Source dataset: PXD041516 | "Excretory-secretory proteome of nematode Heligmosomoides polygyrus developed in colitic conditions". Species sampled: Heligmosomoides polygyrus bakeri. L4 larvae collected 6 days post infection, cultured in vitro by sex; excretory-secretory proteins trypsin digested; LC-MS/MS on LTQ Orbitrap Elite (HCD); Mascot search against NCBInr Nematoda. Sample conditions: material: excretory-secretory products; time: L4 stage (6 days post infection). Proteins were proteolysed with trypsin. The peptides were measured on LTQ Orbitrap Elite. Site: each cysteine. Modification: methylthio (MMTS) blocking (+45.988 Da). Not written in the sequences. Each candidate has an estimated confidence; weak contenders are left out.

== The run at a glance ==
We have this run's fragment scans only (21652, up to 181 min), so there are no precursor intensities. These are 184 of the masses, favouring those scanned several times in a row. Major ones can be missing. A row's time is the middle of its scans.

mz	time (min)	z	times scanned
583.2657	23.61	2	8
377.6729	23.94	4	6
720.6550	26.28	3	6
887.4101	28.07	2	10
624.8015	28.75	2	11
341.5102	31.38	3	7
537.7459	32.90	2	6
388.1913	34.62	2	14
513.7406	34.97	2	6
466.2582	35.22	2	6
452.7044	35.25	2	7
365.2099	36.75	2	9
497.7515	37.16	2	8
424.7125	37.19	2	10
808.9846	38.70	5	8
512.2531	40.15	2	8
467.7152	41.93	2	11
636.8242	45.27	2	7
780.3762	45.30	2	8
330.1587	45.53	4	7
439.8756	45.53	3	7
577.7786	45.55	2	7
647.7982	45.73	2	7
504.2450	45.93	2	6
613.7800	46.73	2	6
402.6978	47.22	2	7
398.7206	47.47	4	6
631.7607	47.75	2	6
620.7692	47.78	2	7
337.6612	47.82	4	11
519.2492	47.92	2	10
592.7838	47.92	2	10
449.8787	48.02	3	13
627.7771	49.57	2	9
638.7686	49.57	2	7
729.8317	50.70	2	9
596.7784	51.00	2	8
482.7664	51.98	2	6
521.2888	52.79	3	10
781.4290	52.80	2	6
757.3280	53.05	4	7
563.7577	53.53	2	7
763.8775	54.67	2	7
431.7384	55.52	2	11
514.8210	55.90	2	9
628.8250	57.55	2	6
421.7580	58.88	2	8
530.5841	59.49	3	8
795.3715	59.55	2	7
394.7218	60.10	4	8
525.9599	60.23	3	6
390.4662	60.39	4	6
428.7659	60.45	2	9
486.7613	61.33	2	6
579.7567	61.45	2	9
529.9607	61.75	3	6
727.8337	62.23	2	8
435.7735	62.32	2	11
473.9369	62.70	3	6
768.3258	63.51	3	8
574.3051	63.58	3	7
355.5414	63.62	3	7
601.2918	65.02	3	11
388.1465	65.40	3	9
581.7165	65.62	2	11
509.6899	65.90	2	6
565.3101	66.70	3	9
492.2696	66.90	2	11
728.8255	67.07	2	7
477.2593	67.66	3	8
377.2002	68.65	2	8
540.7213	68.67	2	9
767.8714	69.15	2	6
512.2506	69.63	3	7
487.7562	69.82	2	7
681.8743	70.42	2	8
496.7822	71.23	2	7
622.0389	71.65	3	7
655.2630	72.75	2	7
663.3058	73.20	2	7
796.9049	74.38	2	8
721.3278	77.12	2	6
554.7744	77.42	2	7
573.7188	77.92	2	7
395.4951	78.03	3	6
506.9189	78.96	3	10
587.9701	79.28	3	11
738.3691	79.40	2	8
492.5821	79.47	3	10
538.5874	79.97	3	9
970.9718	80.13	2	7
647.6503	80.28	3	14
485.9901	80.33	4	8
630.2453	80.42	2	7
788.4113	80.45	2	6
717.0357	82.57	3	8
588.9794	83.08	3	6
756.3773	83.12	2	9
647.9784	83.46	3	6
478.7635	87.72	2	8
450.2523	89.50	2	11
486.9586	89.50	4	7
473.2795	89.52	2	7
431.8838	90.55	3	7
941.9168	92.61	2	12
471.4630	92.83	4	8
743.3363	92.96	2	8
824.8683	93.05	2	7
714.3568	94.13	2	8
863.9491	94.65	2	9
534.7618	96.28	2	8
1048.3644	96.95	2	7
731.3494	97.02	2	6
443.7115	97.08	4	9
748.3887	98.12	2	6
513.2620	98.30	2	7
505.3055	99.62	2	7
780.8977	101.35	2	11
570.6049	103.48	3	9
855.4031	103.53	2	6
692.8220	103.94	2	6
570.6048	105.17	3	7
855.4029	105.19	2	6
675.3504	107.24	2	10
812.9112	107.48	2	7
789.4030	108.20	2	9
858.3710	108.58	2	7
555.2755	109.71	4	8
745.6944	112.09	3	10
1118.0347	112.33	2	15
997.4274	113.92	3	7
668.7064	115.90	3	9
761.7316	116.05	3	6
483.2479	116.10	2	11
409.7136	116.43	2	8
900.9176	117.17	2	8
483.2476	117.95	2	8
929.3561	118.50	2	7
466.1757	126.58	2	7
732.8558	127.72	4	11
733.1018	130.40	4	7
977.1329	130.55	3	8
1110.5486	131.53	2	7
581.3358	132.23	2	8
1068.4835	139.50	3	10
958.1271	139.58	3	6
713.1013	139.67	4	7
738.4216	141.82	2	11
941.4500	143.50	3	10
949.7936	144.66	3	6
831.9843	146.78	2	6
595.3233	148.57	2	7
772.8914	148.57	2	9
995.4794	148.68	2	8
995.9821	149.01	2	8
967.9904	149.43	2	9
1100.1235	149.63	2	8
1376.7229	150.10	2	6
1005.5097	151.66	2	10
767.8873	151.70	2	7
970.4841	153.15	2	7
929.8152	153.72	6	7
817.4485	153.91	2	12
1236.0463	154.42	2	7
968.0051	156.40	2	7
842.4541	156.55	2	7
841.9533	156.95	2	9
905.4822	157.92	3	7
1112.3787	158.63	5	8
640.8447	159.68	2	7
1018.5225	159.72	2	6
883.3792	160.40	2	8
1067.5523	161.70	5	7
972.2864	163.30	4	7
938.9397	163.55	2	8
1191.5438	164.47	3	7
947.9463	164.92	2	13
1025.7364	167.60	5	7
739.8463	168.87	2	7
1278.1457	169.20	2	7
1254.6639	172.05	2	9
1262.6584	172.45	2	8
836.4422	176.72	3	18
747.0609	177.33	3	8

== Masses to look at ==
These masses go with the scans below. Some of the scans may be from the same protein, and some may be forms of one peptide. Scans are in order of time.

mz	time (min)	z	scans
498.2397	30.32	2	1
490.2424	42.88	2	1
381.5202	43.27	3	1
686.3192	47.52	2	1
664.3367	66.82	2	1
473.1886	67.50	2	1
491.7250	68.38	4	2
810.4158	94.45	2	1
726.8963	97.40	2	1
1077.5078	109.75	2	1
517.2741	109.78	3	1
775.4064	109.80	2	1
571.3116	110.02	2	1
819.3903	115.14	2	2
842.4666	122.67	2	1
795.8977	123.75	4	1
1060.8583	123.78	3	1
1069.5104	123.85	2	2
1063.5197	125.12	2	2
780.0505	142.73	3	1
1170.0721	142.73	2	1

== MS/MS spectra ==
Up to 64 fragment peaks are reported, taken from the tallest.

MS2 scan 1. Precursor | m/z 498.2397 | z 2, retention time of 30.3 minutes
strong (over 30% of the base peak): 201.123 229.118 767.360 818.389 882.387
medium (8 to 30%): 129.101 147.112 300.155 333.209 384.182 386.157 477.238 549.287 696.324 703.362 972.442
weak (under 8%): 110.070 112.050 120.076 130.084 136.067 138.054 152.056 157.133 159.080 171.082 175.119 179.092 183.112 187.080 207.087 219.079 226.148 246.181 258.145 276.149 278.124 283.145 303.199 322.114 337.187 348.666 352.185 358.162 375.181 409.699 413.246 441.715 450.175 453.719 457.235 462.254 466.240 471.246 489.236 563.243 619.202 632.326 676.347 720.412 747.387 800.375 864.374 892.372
Likeliest peptide: IDAM[Oxidation]SESVK
Probability: 99%
Alternatives: -
Peak identities:
ion	m/z
y1 +K	147.112
y2 +V	246.181
y3 +S	333.209
y4 +E	462.254
y5 +S	549.287
y6 +M[Oxidation]	696.324
y6++	348.666
y7 +A	767.360
y7++	384.182
y8 +D	882.387
b2 +ID	229.118
b3 +A	300.155
y1-H2O	129.101
y1-NH3	130.084
y6-CH4SO	632.326
y7-CH4SO	703.362
y7-CH4SO++	352.185
y7-H2O++	375.181
y8-CH4SO	818.389
y8-H2O	864.374
a2	201.123
p-CH4SO++	466.240
p-H2O++	489.236
internal AM[Oxidation]	219.079

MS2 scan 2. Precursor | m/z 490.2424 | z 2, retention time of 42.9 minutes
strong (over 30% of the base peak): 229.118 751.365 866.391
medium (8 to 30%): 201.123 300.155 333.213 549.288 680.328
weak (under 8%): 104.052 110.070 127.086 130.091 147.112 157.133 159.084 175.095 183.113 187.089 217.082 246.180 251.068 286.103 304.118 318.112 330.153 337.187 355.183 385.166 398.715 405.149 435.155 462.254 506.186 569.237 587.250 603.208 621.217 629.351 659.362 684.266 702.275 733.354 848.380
Relative to scan 1, the neutral mass is about 15.99 Da lighter. Recurring here: scan 1's b2, b3, y1, y2, y3, y4 and y5. Moved by the same mass: that scan's y6 to 680.328, y7 to 751.365, y8 to 866.391.
Likeliest peptide: IDAMSESVK
Probability: 99%
Alternatives: -
Peak identities:
ion	m/z
y1 +K	147.112
y2 +V	246.180
y3 +S	333.213
y4 +E	462.254
y5 +S	549.288
y6 +M	680.328
y7 +A	751.365
y8 +D	866.391
b2 +ID	229.118
b3 +A	300.155
y7-H2O	733.354
y8-H2O	848.380
a2	201.123
internal SE	217.082
internal DAM	318.112
internal MSES	435.155
M immonium	104.052

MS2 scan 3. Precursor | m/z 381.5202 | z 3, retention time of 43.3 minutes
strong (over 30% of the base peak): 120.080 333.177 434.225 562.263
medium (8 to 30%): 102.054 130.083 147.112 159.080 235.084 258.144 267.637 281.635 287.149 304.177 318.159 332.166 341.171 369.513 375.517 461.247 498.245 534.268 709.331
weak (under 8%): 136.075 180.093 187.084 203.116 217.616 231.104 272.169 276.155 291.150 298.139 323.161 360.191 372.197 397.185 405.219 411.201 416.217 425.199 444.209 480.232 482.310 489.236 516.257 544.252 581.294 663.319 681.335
Likeliest peptide: FREEFTGEK
Probability: 99%
Alternatives: -
Peak identities:
ion	m/z
y1 +K	147.112
y2 +E	276.155
y3 +G	333.177
y4 +T	434.225
y4++	217.616
y5 +F	581.294
y5++	291.150
y8++ +REE	498.245
b2 +FR	304.177
b4 +EE	562.263
b4++	281.635
b5 +F	709.331
y2-H2O	258.144
y4-H2O	416.217
y8-H2O++	489.236
b2-NH3	287.149
b4-H2O	544.252
b7-H2O++	425.199
a4	534.268
a5	681.335
p-H2O+++	375.517
E immonium	102.054
F immonium	120.080

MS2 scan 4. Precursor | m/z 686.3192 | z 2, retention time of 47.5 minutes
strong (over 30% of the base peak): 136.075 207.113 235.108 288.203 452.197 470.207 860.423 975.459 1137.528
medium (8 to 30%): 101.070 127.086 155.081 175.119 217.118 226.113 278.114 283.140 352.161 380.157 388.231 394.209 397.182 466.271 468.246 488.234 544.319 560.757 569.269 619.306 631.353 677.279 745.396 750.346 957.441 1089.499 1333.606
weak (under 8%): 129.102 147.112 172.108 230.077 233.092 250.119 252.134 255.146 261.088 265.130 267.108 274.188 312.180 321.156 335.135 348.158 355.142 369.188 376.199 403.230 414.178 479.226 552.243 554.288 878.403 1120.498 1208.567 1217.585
Likeliest peptide: YAYNDNSGVNVR
Probability: 99%
Alternatives: -
Peak identities:
ion	m/z
y1 +R	175.119
y2 +V	274.188
y3 +N	388.231
y5 +GV	544.319
y6 +S	631.353
y7 +N	745.396
y8 +D	860.423
y10 +YN	1137.528
y10++	569.269
y11 +A	1208.567
b2 +YA	235.108
y9-NH3	957.441
y9-NH3++	479.226
y10-NH3	1120.498
y10-NH3++	560.757
b3-H2O	380.157
a2	207.113
internal ND	230.077
internal YN-CO	250.119
internal YN	278.114
Y immonium	136.075

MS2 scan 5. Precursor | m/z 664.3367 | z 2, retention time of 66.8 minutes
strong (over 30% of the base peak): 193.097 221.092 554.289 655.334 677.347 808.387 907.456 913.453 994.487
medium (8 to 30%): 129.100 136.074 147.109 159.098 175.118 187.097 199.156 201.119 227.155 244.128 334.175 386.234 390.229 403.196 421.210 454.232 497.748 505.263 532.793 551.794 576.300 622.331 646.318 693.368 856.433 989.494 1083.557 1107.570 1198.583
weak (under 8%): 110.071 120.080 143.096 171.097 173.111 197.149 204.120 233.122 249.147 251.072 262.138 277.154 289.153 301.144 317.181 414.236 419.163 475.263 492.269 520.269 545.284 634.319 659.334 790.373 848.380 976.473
Likeliest peptide: GYLSVMTADKDK
Probability: 90%
Alternatives: -
Peak identities:
ion	m/z
y2 +DK	262.138
y4 +DK	505.263
y5 +A	576.300
y6 +T	677.347
y7 +M	808.387
y8 +V	907.456
y8++	454.232
y9 +S	994.487
y9++	497.748
y10 +L	1107.570
y10++	554.289
b2 +GY	221.092
b3 +L	334.175
b4 +S	421.210
y1-H2O	129.100
y2-H2O	244.128
y6-H2O	659.334
y7-H2O	790.373
y9-H2O	976.473
y10-H2O++	545.284
b4-H2O	403.196
a2	193.097
internal YL	277.154
Y immonium	136.074

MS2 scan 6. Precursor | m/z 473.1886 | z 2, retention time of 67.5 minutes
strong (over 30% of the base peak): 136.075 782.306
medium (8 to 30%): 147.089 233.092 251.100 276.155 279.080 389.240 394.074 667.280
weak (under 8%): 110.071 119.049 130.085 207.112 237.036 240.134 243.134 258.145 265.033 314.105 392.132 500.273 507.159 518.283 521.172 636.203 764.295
Likeliest peptide: YDCELEK
Probability: 99%
Alternatives: -
Peak identities:
ion	m/z
y2 +EK	276.155
y3 +L	389.240
y4 +E	518.283
y5 +C	667.280
y6 +D	782.306
y1-NH3	130.085
y2-H2O	258.145
y4-H2O	500.273
y6-H2O	764.295
a2	251.100
internal DC-CO	237.036
internal EL	243.134
internal DC	265.033
internal CEL	392.132
internal DCE	394.074
internal DCEL	507.159
internal CELE	521.172
Y immonium	136.075

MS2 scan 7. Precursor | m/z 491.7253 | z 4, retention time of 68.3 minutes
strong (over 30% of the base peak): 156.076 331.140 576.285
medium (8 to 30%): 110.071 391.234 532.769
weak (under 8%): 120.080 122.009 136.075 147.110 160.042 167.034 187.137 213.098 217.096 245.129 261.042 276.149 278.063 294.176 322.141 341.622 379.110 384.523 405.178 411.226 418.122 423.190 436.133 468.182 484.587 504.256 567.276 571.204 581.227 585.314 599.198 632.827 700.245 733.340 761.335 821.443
Likeliest peptide: unidentified

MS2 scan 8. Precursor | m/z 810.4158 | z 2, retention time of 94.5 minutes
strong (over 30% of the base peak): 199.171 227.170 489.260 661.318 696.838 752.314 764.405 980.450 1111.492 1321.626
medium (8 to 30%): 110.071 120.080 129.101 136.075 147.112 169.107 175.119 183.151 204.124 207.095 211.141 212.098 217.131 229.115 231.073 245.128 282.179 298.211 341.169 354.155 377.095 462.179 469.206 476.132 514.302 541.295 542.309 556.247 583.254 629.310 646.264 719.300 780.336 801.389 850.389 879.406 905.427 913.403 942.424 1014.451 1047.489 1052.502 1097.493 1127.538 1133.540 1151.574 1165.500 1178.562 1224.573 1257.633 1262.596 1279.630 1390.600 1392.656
Likeliest peptide: no peptide assigned

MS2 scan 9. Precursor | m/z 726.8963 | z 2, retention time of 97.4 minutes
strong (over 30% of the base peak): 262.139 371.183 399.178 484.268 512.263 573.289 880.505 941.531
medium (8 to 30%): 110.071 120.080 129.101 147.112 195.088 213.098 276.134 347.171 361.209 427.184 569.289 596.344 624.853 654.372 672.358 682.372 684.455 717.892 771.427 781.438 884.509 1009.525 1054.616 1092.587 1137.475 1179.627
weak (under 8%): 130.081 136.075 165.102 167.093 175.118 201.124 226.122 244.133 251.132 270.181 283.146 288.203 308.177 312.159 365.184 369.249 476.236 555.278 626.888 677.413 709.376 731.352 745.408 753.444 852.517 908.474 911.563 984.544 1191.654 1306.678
Likeliest peptide: GFGHIGIVVPDVDK
Probability: 99%
Alternatives: -
Peak identities:
ion	m/z
y1 +K	147.112
y2 +D	262.139
y3 +V	361.209
y4 +D	476.236
y5 +P	573.289
y6 +V	672.358
y7 +V	771.427
y8 +I	884.509
y9 +G	941.531
y10 +I	1054.616
y11++ +H	596.344
y12++ +G	624.853
b4	399.178
b5 +I	512.263
b6 +G	569.289
b7 +I	682.372
b8 +V	781.438
b9 +V	880.505
b11 +PD	1092.587
b12 +V	1191.654
b13 +D	1306.678
y1-H2O	129.101
y5-H2O	555.278
a4	371.183
a5	484.268
a7	654.372
a8	753.444
p-H2O++	717.892
internal GH-CO	167.093
internal GH	195.088
internal GIV	270.181
internal VPD	312.159
internal GIVV	369.249
internal PDVD	427.184
H immonium	110.071
F immonium	120.080

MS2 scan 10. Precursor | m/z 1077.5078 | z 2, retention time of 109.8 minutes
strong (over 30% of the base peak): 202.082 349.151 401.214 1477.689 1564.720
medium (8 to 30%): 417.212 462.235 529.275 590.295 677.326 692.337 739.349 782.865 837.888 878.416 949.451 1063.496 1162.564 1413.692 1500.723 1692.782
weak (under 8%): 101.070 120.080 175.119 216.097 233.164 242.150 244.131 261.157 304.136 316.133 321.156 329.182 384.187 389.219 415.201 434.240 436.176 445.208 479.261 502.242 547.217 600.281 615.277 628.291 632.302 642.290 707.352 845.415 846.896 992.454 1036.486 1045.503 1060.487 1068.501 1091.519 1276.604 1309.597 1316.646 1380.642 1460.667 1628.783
Likeliest peptide: SNFLQSPAM[Oxidation]VNAWYQPER
Probability: 99%
Alternatives: -
Peak identities:
ion	m/z
y1 +R	175.119
y3 +PE	401.214
y4 +Q	529.275
y5 +Y	692.337
y6 +W	878.416
y7 +A	949.451
y8 +N	1063.496
y9 +V	1162.564
y10 +M[Oxidation]	1309.597
y11 +A	1380.642
y12 +P	1477.689
y12++	739.349
y13 +S	1564.720
y13++	782.865
y14 +Q	1692.782
y14++	846.896
b2 +SN	202.082
b3 +F	349.151
b4 +L	462.235
b5 +Q	590.295
b6 +S	677.326
b8 +PA	845.415
b9 +M[Oxidation]	992.454
b10 +V	1091.519
b12 +NA	1276.604
y3-NH3	384.187
y11-CH4SO	1316.646
y12-CH4SO	1413.692
y12-NH3	1460.667
y12-CH4SO++	707.352
y13-CH4SO	1500.723
y14-CH4SO	1628.783
y14-H2O++	837.888
b4-NH3	445.208
a3	321.156
a4	434.240
p-CH4SO++	1045.503
p-H2O++	1068.501
internal QS	216.097
internal LQ	242.150
internal PAM[Oxidation]	316.133
internal LQS	329.182
internal FLQ	389.219
internal PAM[Oxidation]V	415.201
internal PAM[Oxidation]VNA	600.281
Q immonium	101.070
F immonium	120.080

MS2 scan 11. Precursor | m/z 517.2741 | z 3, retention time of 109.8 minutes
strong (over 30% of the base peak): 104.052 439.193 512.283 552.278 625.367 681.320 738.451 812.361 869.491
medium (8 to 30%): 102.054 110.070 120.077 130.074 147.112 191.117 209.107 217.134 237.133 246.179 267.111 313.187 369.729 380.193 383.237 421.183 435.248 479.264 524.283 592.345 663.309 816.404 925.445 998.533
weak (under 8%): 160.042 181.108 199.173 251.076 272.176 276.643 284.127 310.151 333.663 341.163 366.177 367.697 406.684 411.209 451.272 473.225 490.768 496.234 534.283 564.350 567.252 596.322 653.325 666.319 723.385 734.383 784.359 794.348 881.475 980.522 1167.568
Likeliest peptide: HATELEMLLEHVK
Probability: 99%
Alternatives: -
Peak identities:
ion	m/z
y1 +K	147.112
y2 +V	246.179
y3 +H	383.237
y4 +E	512.283
y5 +L	625.367
y5++	313.187
y6 +L	738.451
y6++	369.729
y7 +M	869.491
y7++	435.248
y8 +E	998.533
b3 +HAT	310.151
b4 +E	439.193
b5 +L	552.278
b5++	276.643
b6 +E	681.320
b6++	341.163
b7 +M	812.361
b7++	406.684
b8 +L	925.445
b10 +LE	1167.568
y8-H2O	980.522
y8-H2O++	490.768
b4-H2O	421.183
b6-H2O	663.309
b7-H2O	794.348
a2	181.108
a5	524.283
a6	653.325
internal HV	237.133
internal EH	267.111
internal EHV	366.177
internal LEH	380.193
internal TELE	473.225
internal LEHV	479.264
E immonium	102.054
M immonium	104.052
H immonium	110.070

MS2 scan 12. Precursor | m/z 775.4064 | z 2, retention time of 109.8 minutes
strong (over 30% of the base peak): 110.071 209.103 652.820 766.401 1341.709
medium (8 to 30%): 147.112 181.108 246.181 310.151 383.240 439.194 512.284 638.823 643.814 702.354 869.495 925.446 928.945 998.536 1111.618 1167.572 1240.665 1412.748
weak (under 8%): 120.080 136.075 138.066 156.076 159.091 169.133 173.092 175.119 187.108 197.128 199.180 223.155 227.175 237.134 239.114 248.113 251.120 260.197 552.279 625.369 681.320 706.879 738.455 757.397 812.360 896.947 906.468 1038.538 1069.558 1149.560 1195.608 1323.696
Same neutral mass as scan 11, at another charge and at about the same time. The peaks in common include that scan's y1, y2, y3, y4, y5, y6, y7 and y8.
Likeliest peptide: HATELEMLLEHVK
Probability: 99%
Alternatives: -
Peak identities:
ion	m/z
y1 +K	147.112
y2 +V	246.181
y3 +H	383.240
y4 +E	512.284
y5 +L	625.369
y6 +L	738.455
y7 +M	869.495
y8 +E	998.536
y9 +L	1111.618
y10 +E	1240.665
y11 +T	1341.709
y12 +A	1412.748
y12++	706.879
b2 +HA	209.103
b3 +T	310.151
b4 +E	439.194
b5 +L	552.279
b6 +E	681.320
b7 +M	812.360
b8 +L	925.446
b9 +L	1038.538
b10 +E	1167.572
b11++ +H	652.820
b12++ +V	702.354
y11-H2O	1323.696
b10-H2O	1149.560
b11-H2O++	643.814
a2	181.108
p-H2O++	766.401
internal AT	173.092
internal LL-CO	199.180
internal LL	227.175
internal HV	237.134
H immonium	110.071

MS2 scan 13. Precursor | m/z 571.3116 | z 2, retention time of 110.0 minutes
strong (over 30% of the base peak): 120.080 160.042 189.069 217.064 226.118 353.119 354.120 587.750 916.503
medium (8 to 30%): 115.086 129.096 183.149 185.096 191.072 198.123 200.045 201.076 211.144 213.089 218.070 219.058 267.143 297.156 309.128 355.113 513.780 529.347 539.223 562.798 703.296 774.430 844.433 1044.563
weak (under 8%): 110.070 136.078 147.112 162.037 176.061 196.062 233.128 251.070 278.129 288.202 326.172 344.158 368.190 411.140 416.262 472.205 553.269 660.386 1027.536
Likeliest peptide: PQAANMLQLR
Probability: 99%
Alternatives: -
Peak identities:
ion	m/z
y2 +LR	288.202
y3 +Q	416.262
y4 +L	529.347
y5 +M	660.386
y6 +N	774.430
y8 +AA	916.503
y9 +Q	1044.563
b2 +PQ	226.118
b3 +A	297.156
b4 +A	368.190
y9-NH3	1027.536
a2	198.123
p-NH3++	562.798

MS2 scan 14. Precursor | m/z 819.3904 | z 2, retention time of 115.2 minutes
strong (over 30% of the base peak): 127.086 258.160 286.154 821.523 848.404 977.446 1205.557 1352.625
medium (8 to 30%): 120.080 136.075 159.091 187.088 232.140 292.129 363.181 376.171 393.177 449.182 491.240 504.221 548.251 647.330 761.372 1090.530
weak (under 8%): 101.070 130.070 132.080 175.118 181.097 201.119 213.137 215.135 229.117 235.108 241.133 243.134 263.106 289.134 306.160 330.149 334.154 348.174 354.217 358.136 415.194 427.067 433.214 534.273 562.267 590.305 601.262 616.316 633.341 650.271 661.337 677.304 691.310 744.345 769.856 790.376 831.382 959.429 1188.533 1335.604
Likeliest peptide: VWFDIESNGVQMGR
Probability: 99%
Alternatives: -
Peak identities:
ion	m/z
y1 +R	175.118
y2 +G	232.140
y3 +M	363.181
y4 +Q	491.240
y5 +V	590.305
y6 +G	647.330
y7 +N	761.372
y8 +S	848.404
y9 +E	977.446
y10 +I	1090.530
y11 +D	1205.557
y12 +F	1352.625
y13++ +W	769.856
b2 +VW	286.154
b4 +FD	548.251
b5 +I	661.337
b6 +E	790.376
y7-NH3	744.345
y8-NH3	831.382
y9-H2O	959.429
y11-NH3	1188.533
y12-NH3	1335.604
a2	258.160
a5	633.341
internal DI	229.117
internal IE	243.134
internal WF-CO	306.160
internal WF	334.154
internal WFD	449.182
internal WFDI	562.267
Q immonium	101.070
F immonium	120.080
W immonium	159.091

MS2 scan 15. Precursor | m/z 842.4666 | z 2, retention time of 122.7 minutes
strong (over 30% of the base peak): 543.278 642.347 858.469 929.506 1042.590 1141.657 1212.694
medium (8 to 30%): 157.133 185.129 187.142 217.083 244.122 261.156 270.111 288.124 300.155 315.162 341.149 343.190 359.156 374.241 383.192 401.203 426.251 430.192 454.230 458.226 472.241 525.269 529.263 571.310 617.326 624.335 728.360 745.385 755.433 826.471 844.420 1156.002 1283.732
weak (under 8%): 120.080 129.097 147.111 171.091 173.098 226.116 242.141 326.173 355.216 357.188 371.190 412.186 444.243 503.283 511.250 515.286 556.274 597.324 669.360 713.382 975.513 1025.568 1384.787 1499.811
Likeliest peptide: ALDTAAVIAIQNELNK
Probability: 99%
Alternatives: -
Peak identities:
ion	m/z
y1 +K	147.111
y2 +N	261.156
y3 +L	374.241
y4 +E	503.283
y5 +N	617.326
y6 +Q	745.385
y7 +I	858.469
y8 +A	929.506
y9 +I	1042.590
y10 +V	1141.657
y11 +A	1212.694
y12 +A	1283.732
y13 +T	1384.787
y14 +D	1499.811
b2 +AL	185.129
b3 +D	300.155
b4 +T	401.203
b5 +A	472.241
b6 +A	543.278
b7 +V	642.347
b8 +I	755.433
b9 +A	826.471
y6-NH3	728.360
y9-NH3	1025.568
b4-H2O	383.192
b5-H2O	454.230
b6-H2O	525.269
b7-H2O	624.335
a2	157.133
a5	444.243
a6	515.286
internal DT	217.083
internal DTAA	359.156

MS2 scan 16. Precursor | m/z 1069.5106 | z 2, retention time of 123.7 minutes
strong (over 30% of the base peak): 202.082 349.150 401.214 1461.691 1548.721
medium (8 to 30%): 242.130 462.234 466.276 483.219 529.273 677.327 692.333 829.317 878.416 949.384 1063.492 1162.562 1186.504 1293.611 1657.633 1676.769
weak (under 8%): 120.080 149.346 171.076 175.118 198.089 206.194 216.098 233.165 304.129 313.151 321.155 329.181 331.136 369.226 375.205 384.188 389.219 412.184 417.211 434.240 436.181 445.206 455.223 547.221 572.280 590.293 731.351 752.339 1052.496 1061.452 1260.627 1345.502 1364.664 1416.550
Against scan 10, this peptide measures about 15.99 Da lighter. Recurring here: scan 10's b6, y1, y3, y4, y5, y6, y8 and y9. Shifted by that mass, divided by the ion's charge: scan 10's y10 to 1293.611, y12 to 1461.691, y12++ to 731.351, y13 to 1548.721, y14 to 1676.769.
Likeliest peptide: SNFLQSPAMVNAWYQPER
Probability: 99%
Alternatives: -
Peak identities:
ion	m/z
y1 +R	175.118
y3 +PE	401.214
y4 +Q	529.273
y5 +Y	692.333
y6 +W	878.416
y8 +NA	1063.492
y9 +V	1162.562
y10 +M	1293.611
y12 +PA	1461.691
y12++	731.351
y13 +S	1548.721
y14 +Q	1676.769
b2 +SN	202.082
b3 +F	349.150
b4 +L	462.234
b5 +Q	590.293
b6 +S	677.327
y3-NH3	384.188
b3-H2O	331.136
b4-NH3	445.206
b5-H2O	572.280
a3	321.155
a4	434.240
internal QS-H2O	198.089
internal QS	216.098
internal QSP	313.151
internal LQS	329.181
internal NFL	375.205
internal FLQ	389.219
F immonium	120.080

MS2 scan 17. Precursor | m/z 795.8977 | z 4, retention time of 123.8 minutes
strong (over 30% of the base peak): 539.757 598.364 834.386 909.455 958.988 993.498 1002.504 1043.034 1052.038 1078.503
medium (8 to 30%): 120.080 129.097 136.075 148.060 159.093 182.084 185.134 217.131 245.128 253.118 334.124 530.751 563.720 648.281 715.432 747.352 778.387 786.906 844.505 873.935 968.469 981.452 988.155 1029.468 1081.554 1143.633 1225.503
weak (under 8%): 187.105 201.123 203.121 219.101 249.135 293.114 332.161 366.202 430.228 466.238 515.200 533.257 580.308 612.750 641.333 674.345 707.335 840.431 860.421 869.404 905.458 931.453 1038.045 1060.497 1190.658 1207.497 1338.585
Likeliest peptide: GAGDKPIDDVIISAAGHEAVSVPFSVDKADAE
Probability: 99%
Alternatives: -
Peak identities:
ion	m/z
y1 +E	148.060
y3 +DA	334.124
y5 +KA	533.257
y6 +D	648.281
y7 +V	747.352
y8 +S	834.386
y9 +F	981.452
y10 +P	1078.503
y10++	539.757
b9	869.404
b10 +V	968.469
b11 +I	1081.554
b13++ +IS	641.333
b18++	873.935
b19++ +A	909.455
b20++ +V	958.988
b21++ +S	1002.504
b22++ +V	1052.038
b30+++	988.155
y10-H2O	1060.497
y10-H2O++	530.751
b21-H2O++	993.498
b22-H2O++	1043.034
internal IS	201.123
internal PF	245.128
internal PFS	332.161
internal SVDK	430.228
F immonium	120.080

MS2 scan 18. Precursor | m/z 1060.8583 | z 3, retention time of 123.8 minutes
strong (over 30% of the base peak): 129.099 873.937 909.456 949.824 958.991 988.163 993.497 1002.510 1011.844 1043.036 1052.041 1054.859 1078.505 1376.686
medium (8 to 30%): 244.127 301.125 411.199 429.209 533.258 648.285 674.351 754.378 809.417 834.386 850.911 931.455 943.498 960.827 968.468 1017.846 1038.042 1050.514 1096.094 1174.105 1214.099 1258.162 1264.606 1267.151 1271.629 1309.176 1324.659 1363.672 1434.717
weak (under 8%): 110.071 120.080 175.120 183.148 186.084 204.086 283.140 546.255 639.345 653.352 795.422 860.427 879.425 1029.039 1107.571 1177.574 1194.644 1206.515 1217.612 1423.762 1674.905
The same neutral mass as scan 17, in a different charge state and at about the same time. Shared peaks include that scan's b19++, b20++, b21++, b22++, y5, y6, y8 and y10.
Likeliest peptide: GAGDKPIDDVIISAAGHEAVSVPFSVDKADAE
Probability: 99%
Alternatives: -
Peak identities:
ion	m/z
y5	533.258
y6 +D	648.285
y8 +SV	834.386
y10 +PF	1078.505
y11 +V	1177.574
y12 +S	1264.606
y13 +V	1363.672
y14 +A	1434.717
y16++ +HE	850.911
y17++ +G	879.425
y21++	1050.514
y24++ +DVI	1214.099
y25++ +D	1271.629
y27++ +PI	1376.686
b3 +GAG	186.084
b5 +DK	429.209
b7 +PI	639.345
b8 +D	754.378
b10 +DV	968.468
b12 +II	1194.644
b15 +SAA	1423.762
b17++ +GH	809.417
b18++ +E	873.937
b19++ +A	909.456
b20++ +V	958.991
b21++ +S	1002.510
b22++ +V	1052.041
b24++ +PF	1174.105
b25++ +S	1217.612
b26++ +V	1267.151
b27++ +D	1324.659
b5-H2O	411.199
b21-H2O++	993.497
b22-H2O++	1043.036
b26-H2O++	1258.162
p-H2O+++	1054.859
internal PFSVD	546.255
internal PIDDVI	653.352
internal PFSVDK	674.351
H immonium	110.071
F immonium	120.080

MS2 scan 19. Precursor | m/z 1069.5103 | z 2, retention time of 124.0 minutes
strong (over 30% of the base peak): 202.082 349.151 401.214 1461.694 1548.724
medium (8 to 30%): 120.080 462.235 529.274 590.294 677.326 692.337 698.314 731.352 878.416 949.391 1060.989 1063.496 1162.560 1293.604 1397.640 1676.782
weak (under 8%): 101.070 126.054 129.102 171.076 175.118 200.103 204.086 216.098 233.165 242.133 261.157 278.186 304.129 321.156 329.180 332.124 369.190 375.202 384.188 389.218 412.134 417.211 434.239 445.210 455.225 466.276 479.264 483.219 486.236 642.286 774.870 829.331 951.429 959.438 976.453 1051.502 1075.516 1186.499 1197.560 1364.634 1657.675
Same precursor as scan 16 and at about the same time. Shared peaks include that scan's y6, y8, y9, y10, y12, y12++, y13 and y14.
Likeliest peptide: SNFLQSPAMVNAWYQPER
Probability: 99%
Alternatives: -
Peak identities:
ion	m/z
y1 +R	175.118
y3 +PE	401.214
y4 +Q	529.274
y5 +Y	692.337
y6 +W	878.416
y8 +NA	1063.496
y9 +V	1162.560
y10 +M	1293.604
y11 +A	1364.634
y12 +P	1461.694
y12++	731.352
y13 +S	1548.724
y13++	774.870
y14 +Q	1676.782
b2 +SN	202.082
b3 +F	349.151
b4 +L	462.235
b5 +Q	590.294
b6 +S	677.326
b9 +PAM	976.453
b10 +V	1075.516
y3-NH3	384.188
b3-NH3	332.124
b4-NH3	445.210
b9-NH3	959.438
a3	321.156
a4	434.239
p-NH3++	1060.989
internal QS	216.098
internal LQS	329.180
internal NFL	375.202
internal FLQ	389.218
Q immonium	101.070
F immonium	120.080

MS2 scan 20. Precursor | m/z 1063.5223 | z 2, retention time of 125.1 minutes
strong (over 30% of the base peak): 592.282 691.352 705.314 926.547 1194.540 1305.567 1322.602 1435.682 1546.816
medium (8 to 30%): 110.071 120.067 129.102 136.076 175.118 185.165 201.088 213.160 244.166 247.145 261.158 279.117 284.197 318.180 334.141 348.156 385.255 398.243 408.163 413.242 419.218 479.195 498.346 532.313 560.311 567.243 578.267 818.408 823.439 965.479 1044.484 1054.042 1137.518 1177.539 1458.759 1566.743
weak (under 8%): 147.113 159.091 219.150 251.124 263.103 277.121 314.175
Likeliest peptide: VIAEFMIQGGDFINGDGTGGK
Probability: 90%
Alternatives: -
Peak identities:
ion	m/z
y1 +K	147.113
y3 +GG	261.158
y8	705.314
y9 +I	818.408
y10 +F	965.479
y12 +GD	1137.518
y13 +G	1194.540
y14 +Q	1322.602
y15 +I	1435.682
y16 +M	1566.743
b2 +VI	213.160
b3 +A	284.197
b4 +E	413.242
b5 +F	560.311
b6 +M	691.352
y1-H2O	129.102
y14-NH3	1305.567
a2	185.165
a5	532.313
internal AE	201.088
internal FM-CO	251.124
internal DF	263.103
internal EF	277.121
internal FM	279.117
internal IAE	314.175
internal AEF	348.156
internal EFM	408.163
internal AEFM	479.195

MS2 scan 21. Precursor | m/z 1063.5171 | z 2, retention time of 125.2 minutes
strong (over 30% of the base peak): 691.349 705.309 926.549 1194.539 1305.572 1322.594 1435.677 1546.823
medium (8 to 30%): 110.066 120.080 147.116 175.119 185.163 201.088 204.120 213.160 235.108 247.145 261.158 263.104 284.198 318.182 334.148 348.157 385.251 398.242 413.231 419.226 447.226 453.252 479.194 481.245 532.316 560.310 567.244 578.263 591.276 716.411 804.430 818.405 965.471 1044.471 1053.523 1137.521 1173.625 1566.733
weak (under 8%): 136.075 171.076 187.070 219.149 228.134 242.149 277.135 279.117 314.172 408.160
Same precursor as scan 20 and at about the same time. Recurring here: scan 20's y8, y9, y10, y12, y13, y14, y15 and y16.
Likeliest peptide: VIAEFMIQGGDFINGDGTGGK
Probability: 99%
Alternatives: -
Peak identities:
ion	m/z
y1 +K	147.116
y3 +GG	261.158
y5 +GT	419.226
y7 +GD	591.276
y8 +N	705.309
y9 +I	818.405
y10 +F	965.471
y12 +GD	1137.521
y13 +G	1194.539
y14 +Q	1322.594
y15 +I	1435.677
y16 +M	1566.733
b2 +VI	213.160
b3 +A	284.198
b4 +E	413.231
b5 +F	560.310
b6 +M	691.349
b7 +I	804.430
y14-NH3	1305.572
a2	185.163
a5	532.316
internal AE	201.088
internal IN	228.134
internal DF-CO	235.108
internal IQ	242.149
internal DF	263.104
internal FM	279.117
internal IAE	314.172
internal AEF	348.157
internal EFM	408.160
internal AEFM	479.194
F immonium	120.080

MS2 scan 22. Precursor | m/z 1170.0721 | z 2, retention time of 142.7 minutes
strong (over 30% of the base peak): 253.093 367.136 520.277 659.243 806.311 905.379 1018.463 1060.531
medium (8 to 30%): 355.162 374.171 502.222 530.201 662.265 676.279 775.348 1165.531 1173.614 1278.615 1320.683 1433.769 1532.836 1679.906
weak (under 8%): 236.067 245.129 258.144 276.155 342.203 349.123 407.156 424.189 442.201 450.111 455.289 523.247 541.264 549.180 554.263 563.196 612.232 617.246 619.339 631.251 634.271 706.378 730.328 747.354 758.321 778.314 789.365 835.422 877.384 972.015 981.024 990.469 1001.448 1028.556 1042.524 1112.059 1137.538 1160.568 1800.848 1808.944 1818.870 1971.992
Likeliest peptide: DHNYEFVIFLPQESVPFEK picked at isotope +1
Probability: 99%
Alternatives: -
Peak identities:
ion	m/z
y2 +EK	276.155
y4 +PF	520.277
y5 +V	619.339
y6 +S	706.378
y7 +E	835.422
y9 +PQ	1060.531
y10 +L	1173.614
y11 +F	1320.683
y12 +I	1433.769
y13 +V	1532.836
y14 +F	1679.906
y15 +E	1808.944
y18++ +HNY	1112.059
b2 +DH	253.093
b3 +N	367.136
b4 +Y	530.201
b5 +E	659.243
b6 +F	806.311
b7 +V	905.379
b8 +I	1018.463
b9 +F	1165.531
b10 +L	1278.615
b15	1818.870
y2-H2O	258.144
y9-H2O	1042.524
b3-H2O	349.123
b15-H2O	1800.848
a5	631.251
a6	778.314
a7	877.384
a8	990.469
a9	1137.538
p-H2O++	1160.568
internal PF	245.129
internal PQE	355.162
internal PFE	374.171
internal NYE	407.156
internal PQESV	541.264

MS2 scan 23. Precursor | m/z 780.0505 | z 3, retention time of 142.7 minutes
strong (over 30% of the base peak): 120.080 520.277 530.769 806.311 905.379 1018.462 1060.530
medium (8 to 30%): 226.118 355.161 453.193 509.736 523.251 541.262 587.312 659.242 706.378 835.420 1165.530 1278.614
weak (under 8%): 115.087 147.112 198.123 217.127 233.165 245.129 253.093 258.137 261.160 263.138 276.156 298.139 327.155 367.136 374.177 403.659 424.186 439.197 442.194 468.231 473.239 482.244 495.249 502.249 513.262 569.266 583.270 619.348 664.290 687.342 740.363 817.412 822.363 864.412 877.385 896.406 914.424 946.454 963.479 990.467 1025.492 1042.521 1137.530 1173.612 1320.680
Likeliest peptide: DHNYEFVIFLPQESVPFEK
Probability: 99%
Alternatives: -
Peak identities:
ion	m/z
y1 +K	147.112
y2 +E	276.156
y4 +PF	520.277
y5 +V	619.348
y6 +S	706.378
y7 +E	835.420
y8 +Q	963.479
y8++	482.244
y9 +P	1060.530
y9++	530.769
y10 +L	1173.612
y10++	587.312
y11 +F	1320.680
b2 +DH	253.093
b3 +N	367.136
b5 +YE	659.242
b6 +F	806.311
b6++	403.659
b7 +V	905.379
b7++	453.193
b8 +I	1018.462
b8++	509.736
b9 +F	1165.530
b9++	583.270
b10 +L	1278.614
y7-H2O	817.412
y8-NH3	946.454
y8-H2O++	473.239
y9-H2O	1042.521
a7	877.385
a8	990.467
a9	1137.530
internal PQ-CO	198.123
internal PQ	226.118
internal IF-CO	233.165
internal PF	245.129
internal IF	261.160
internal PQE	355.161
internal PQES	442.194
internal PQESV	541.262
F immonium	120.080

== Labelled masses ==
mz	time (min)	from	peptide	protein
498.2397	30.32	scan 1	IDAM[Oxidation]SESVK	Venom allergen/ancylostoma secreted protein-like 9 (G4XWX8)
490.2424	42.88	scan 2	IDAMSESVK	Venom allergen/ancylostoma secreted protein-like 9 (G4XWX8)
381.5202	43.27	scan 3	FREEFTGEK	SERPIN domain-containing protein (A0A183G711)
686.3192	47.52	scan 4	YAYNDNSGVNVR	SERPIN domain-containing protein (A0A183G711)
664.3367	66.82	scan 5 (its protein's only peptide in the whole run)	GYLSVMTADKDK	Cystatin domain-containing protein (A0A183G7K2) (rests on one peptide)
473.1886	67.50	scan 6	YDCELEK	Venom allergen/ancylostoma secreted protein-like 9 (G4XWX8)
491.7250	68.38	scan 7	no label	-
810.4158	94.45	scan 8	no label	-
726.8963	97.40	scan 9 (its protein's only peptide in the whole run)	GFGHIGIVVPDVDK	Aldoketomutase (A0A183GMK1) (rests on one peptide)
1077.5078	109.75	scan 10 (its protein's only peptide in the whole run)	SNFLQSPAM[Oxidation]VNAWYQPER	Peptidase_M13 domain-containing protein (A0A183GJZ9) (rests on one peptide)
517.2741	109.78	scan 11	HATELEMLLEHVK	Collagen alpha-1(IX) chain (A0A183F1S5)
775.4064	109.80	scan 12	HATELEMLLEHVK	Collagen alpha-1(IX) chain (A0A183F1S5)
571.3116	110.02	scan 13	PQAANMLQLR	Venom allergen/ancylostoma secreted protein-like 9 (G4XWX8)
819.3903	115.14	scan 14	VWFDIESNGVQMGR	Peptidyl-prolyl cis-trans isomerase (A0A183FEH2)
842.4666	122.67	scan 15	ALDTAAVIAIQNELNK	Collagen alpha-1(IX) chain (A0A183F1S5)
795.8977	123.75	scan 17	GAGDKPIDDVIISAAGHEAVSVPFSVDKADAE	Peptidyl-prolyl cis-trans isomerase (A0A183FEH2)
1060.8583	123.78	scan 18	GAGDKPIDDVIISAAGHEAVSVPFSVDKADAE	Peptidyl-prolyl cis-trans isomerase (A0A183FEH2)
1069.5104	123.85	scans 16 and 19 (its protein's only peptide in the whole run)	SNFLQSPAMVNAWYQPER	Peptidase_M13 domain-containing protein (A0A183GJZ9) (rests on one peptide)
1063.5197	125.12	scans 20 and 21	VIAEFMIQGGDFINGDGTGGK	Peptidyl-prolyl cis-trans isomerase (A0A183FEH2)
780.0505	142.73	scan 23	DHNYEFVIFLPQESVPFEK	SERPIN domain-containing protein (A0A183G711)
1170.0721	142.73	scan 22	DHNYEFVIFLPQESVPFEK picked at isotope +1	SERPIN domain-containing protein (A0A183G711)

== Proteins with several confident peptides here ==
- Scans 1, 2, 6 and 13: 3 peptides of Venom allergen/ancylostoma secreted protein-like 9 (G4XWX8). These scans cover residues 283-299 and 338-346 of its 443 residues.
- Scans 3, 4, 22 and 23: 3 peptides of SERPIN domain-containing protein (HPBE_LOCUS17529, A0A183G711). These scans cover residues 24-51 and 58-69 of its 139 residues.
- Scans 11, 12 and 15: 2 peptides of Collagen alpha-1(IX) chain (HPBE_LOCUS13, A0A183F1S5). These scans cover residues 16-44 of its 326 residues.
- Scans 14, 17, 18, 20 and 21: 3 peptides of Peptidyl-prolyl cis-trans isomerase (HPBE_LOCUS4776, A0A183FEH2). These scans cover residues 33-46, 83-103 and 175-206 of its 206 residues.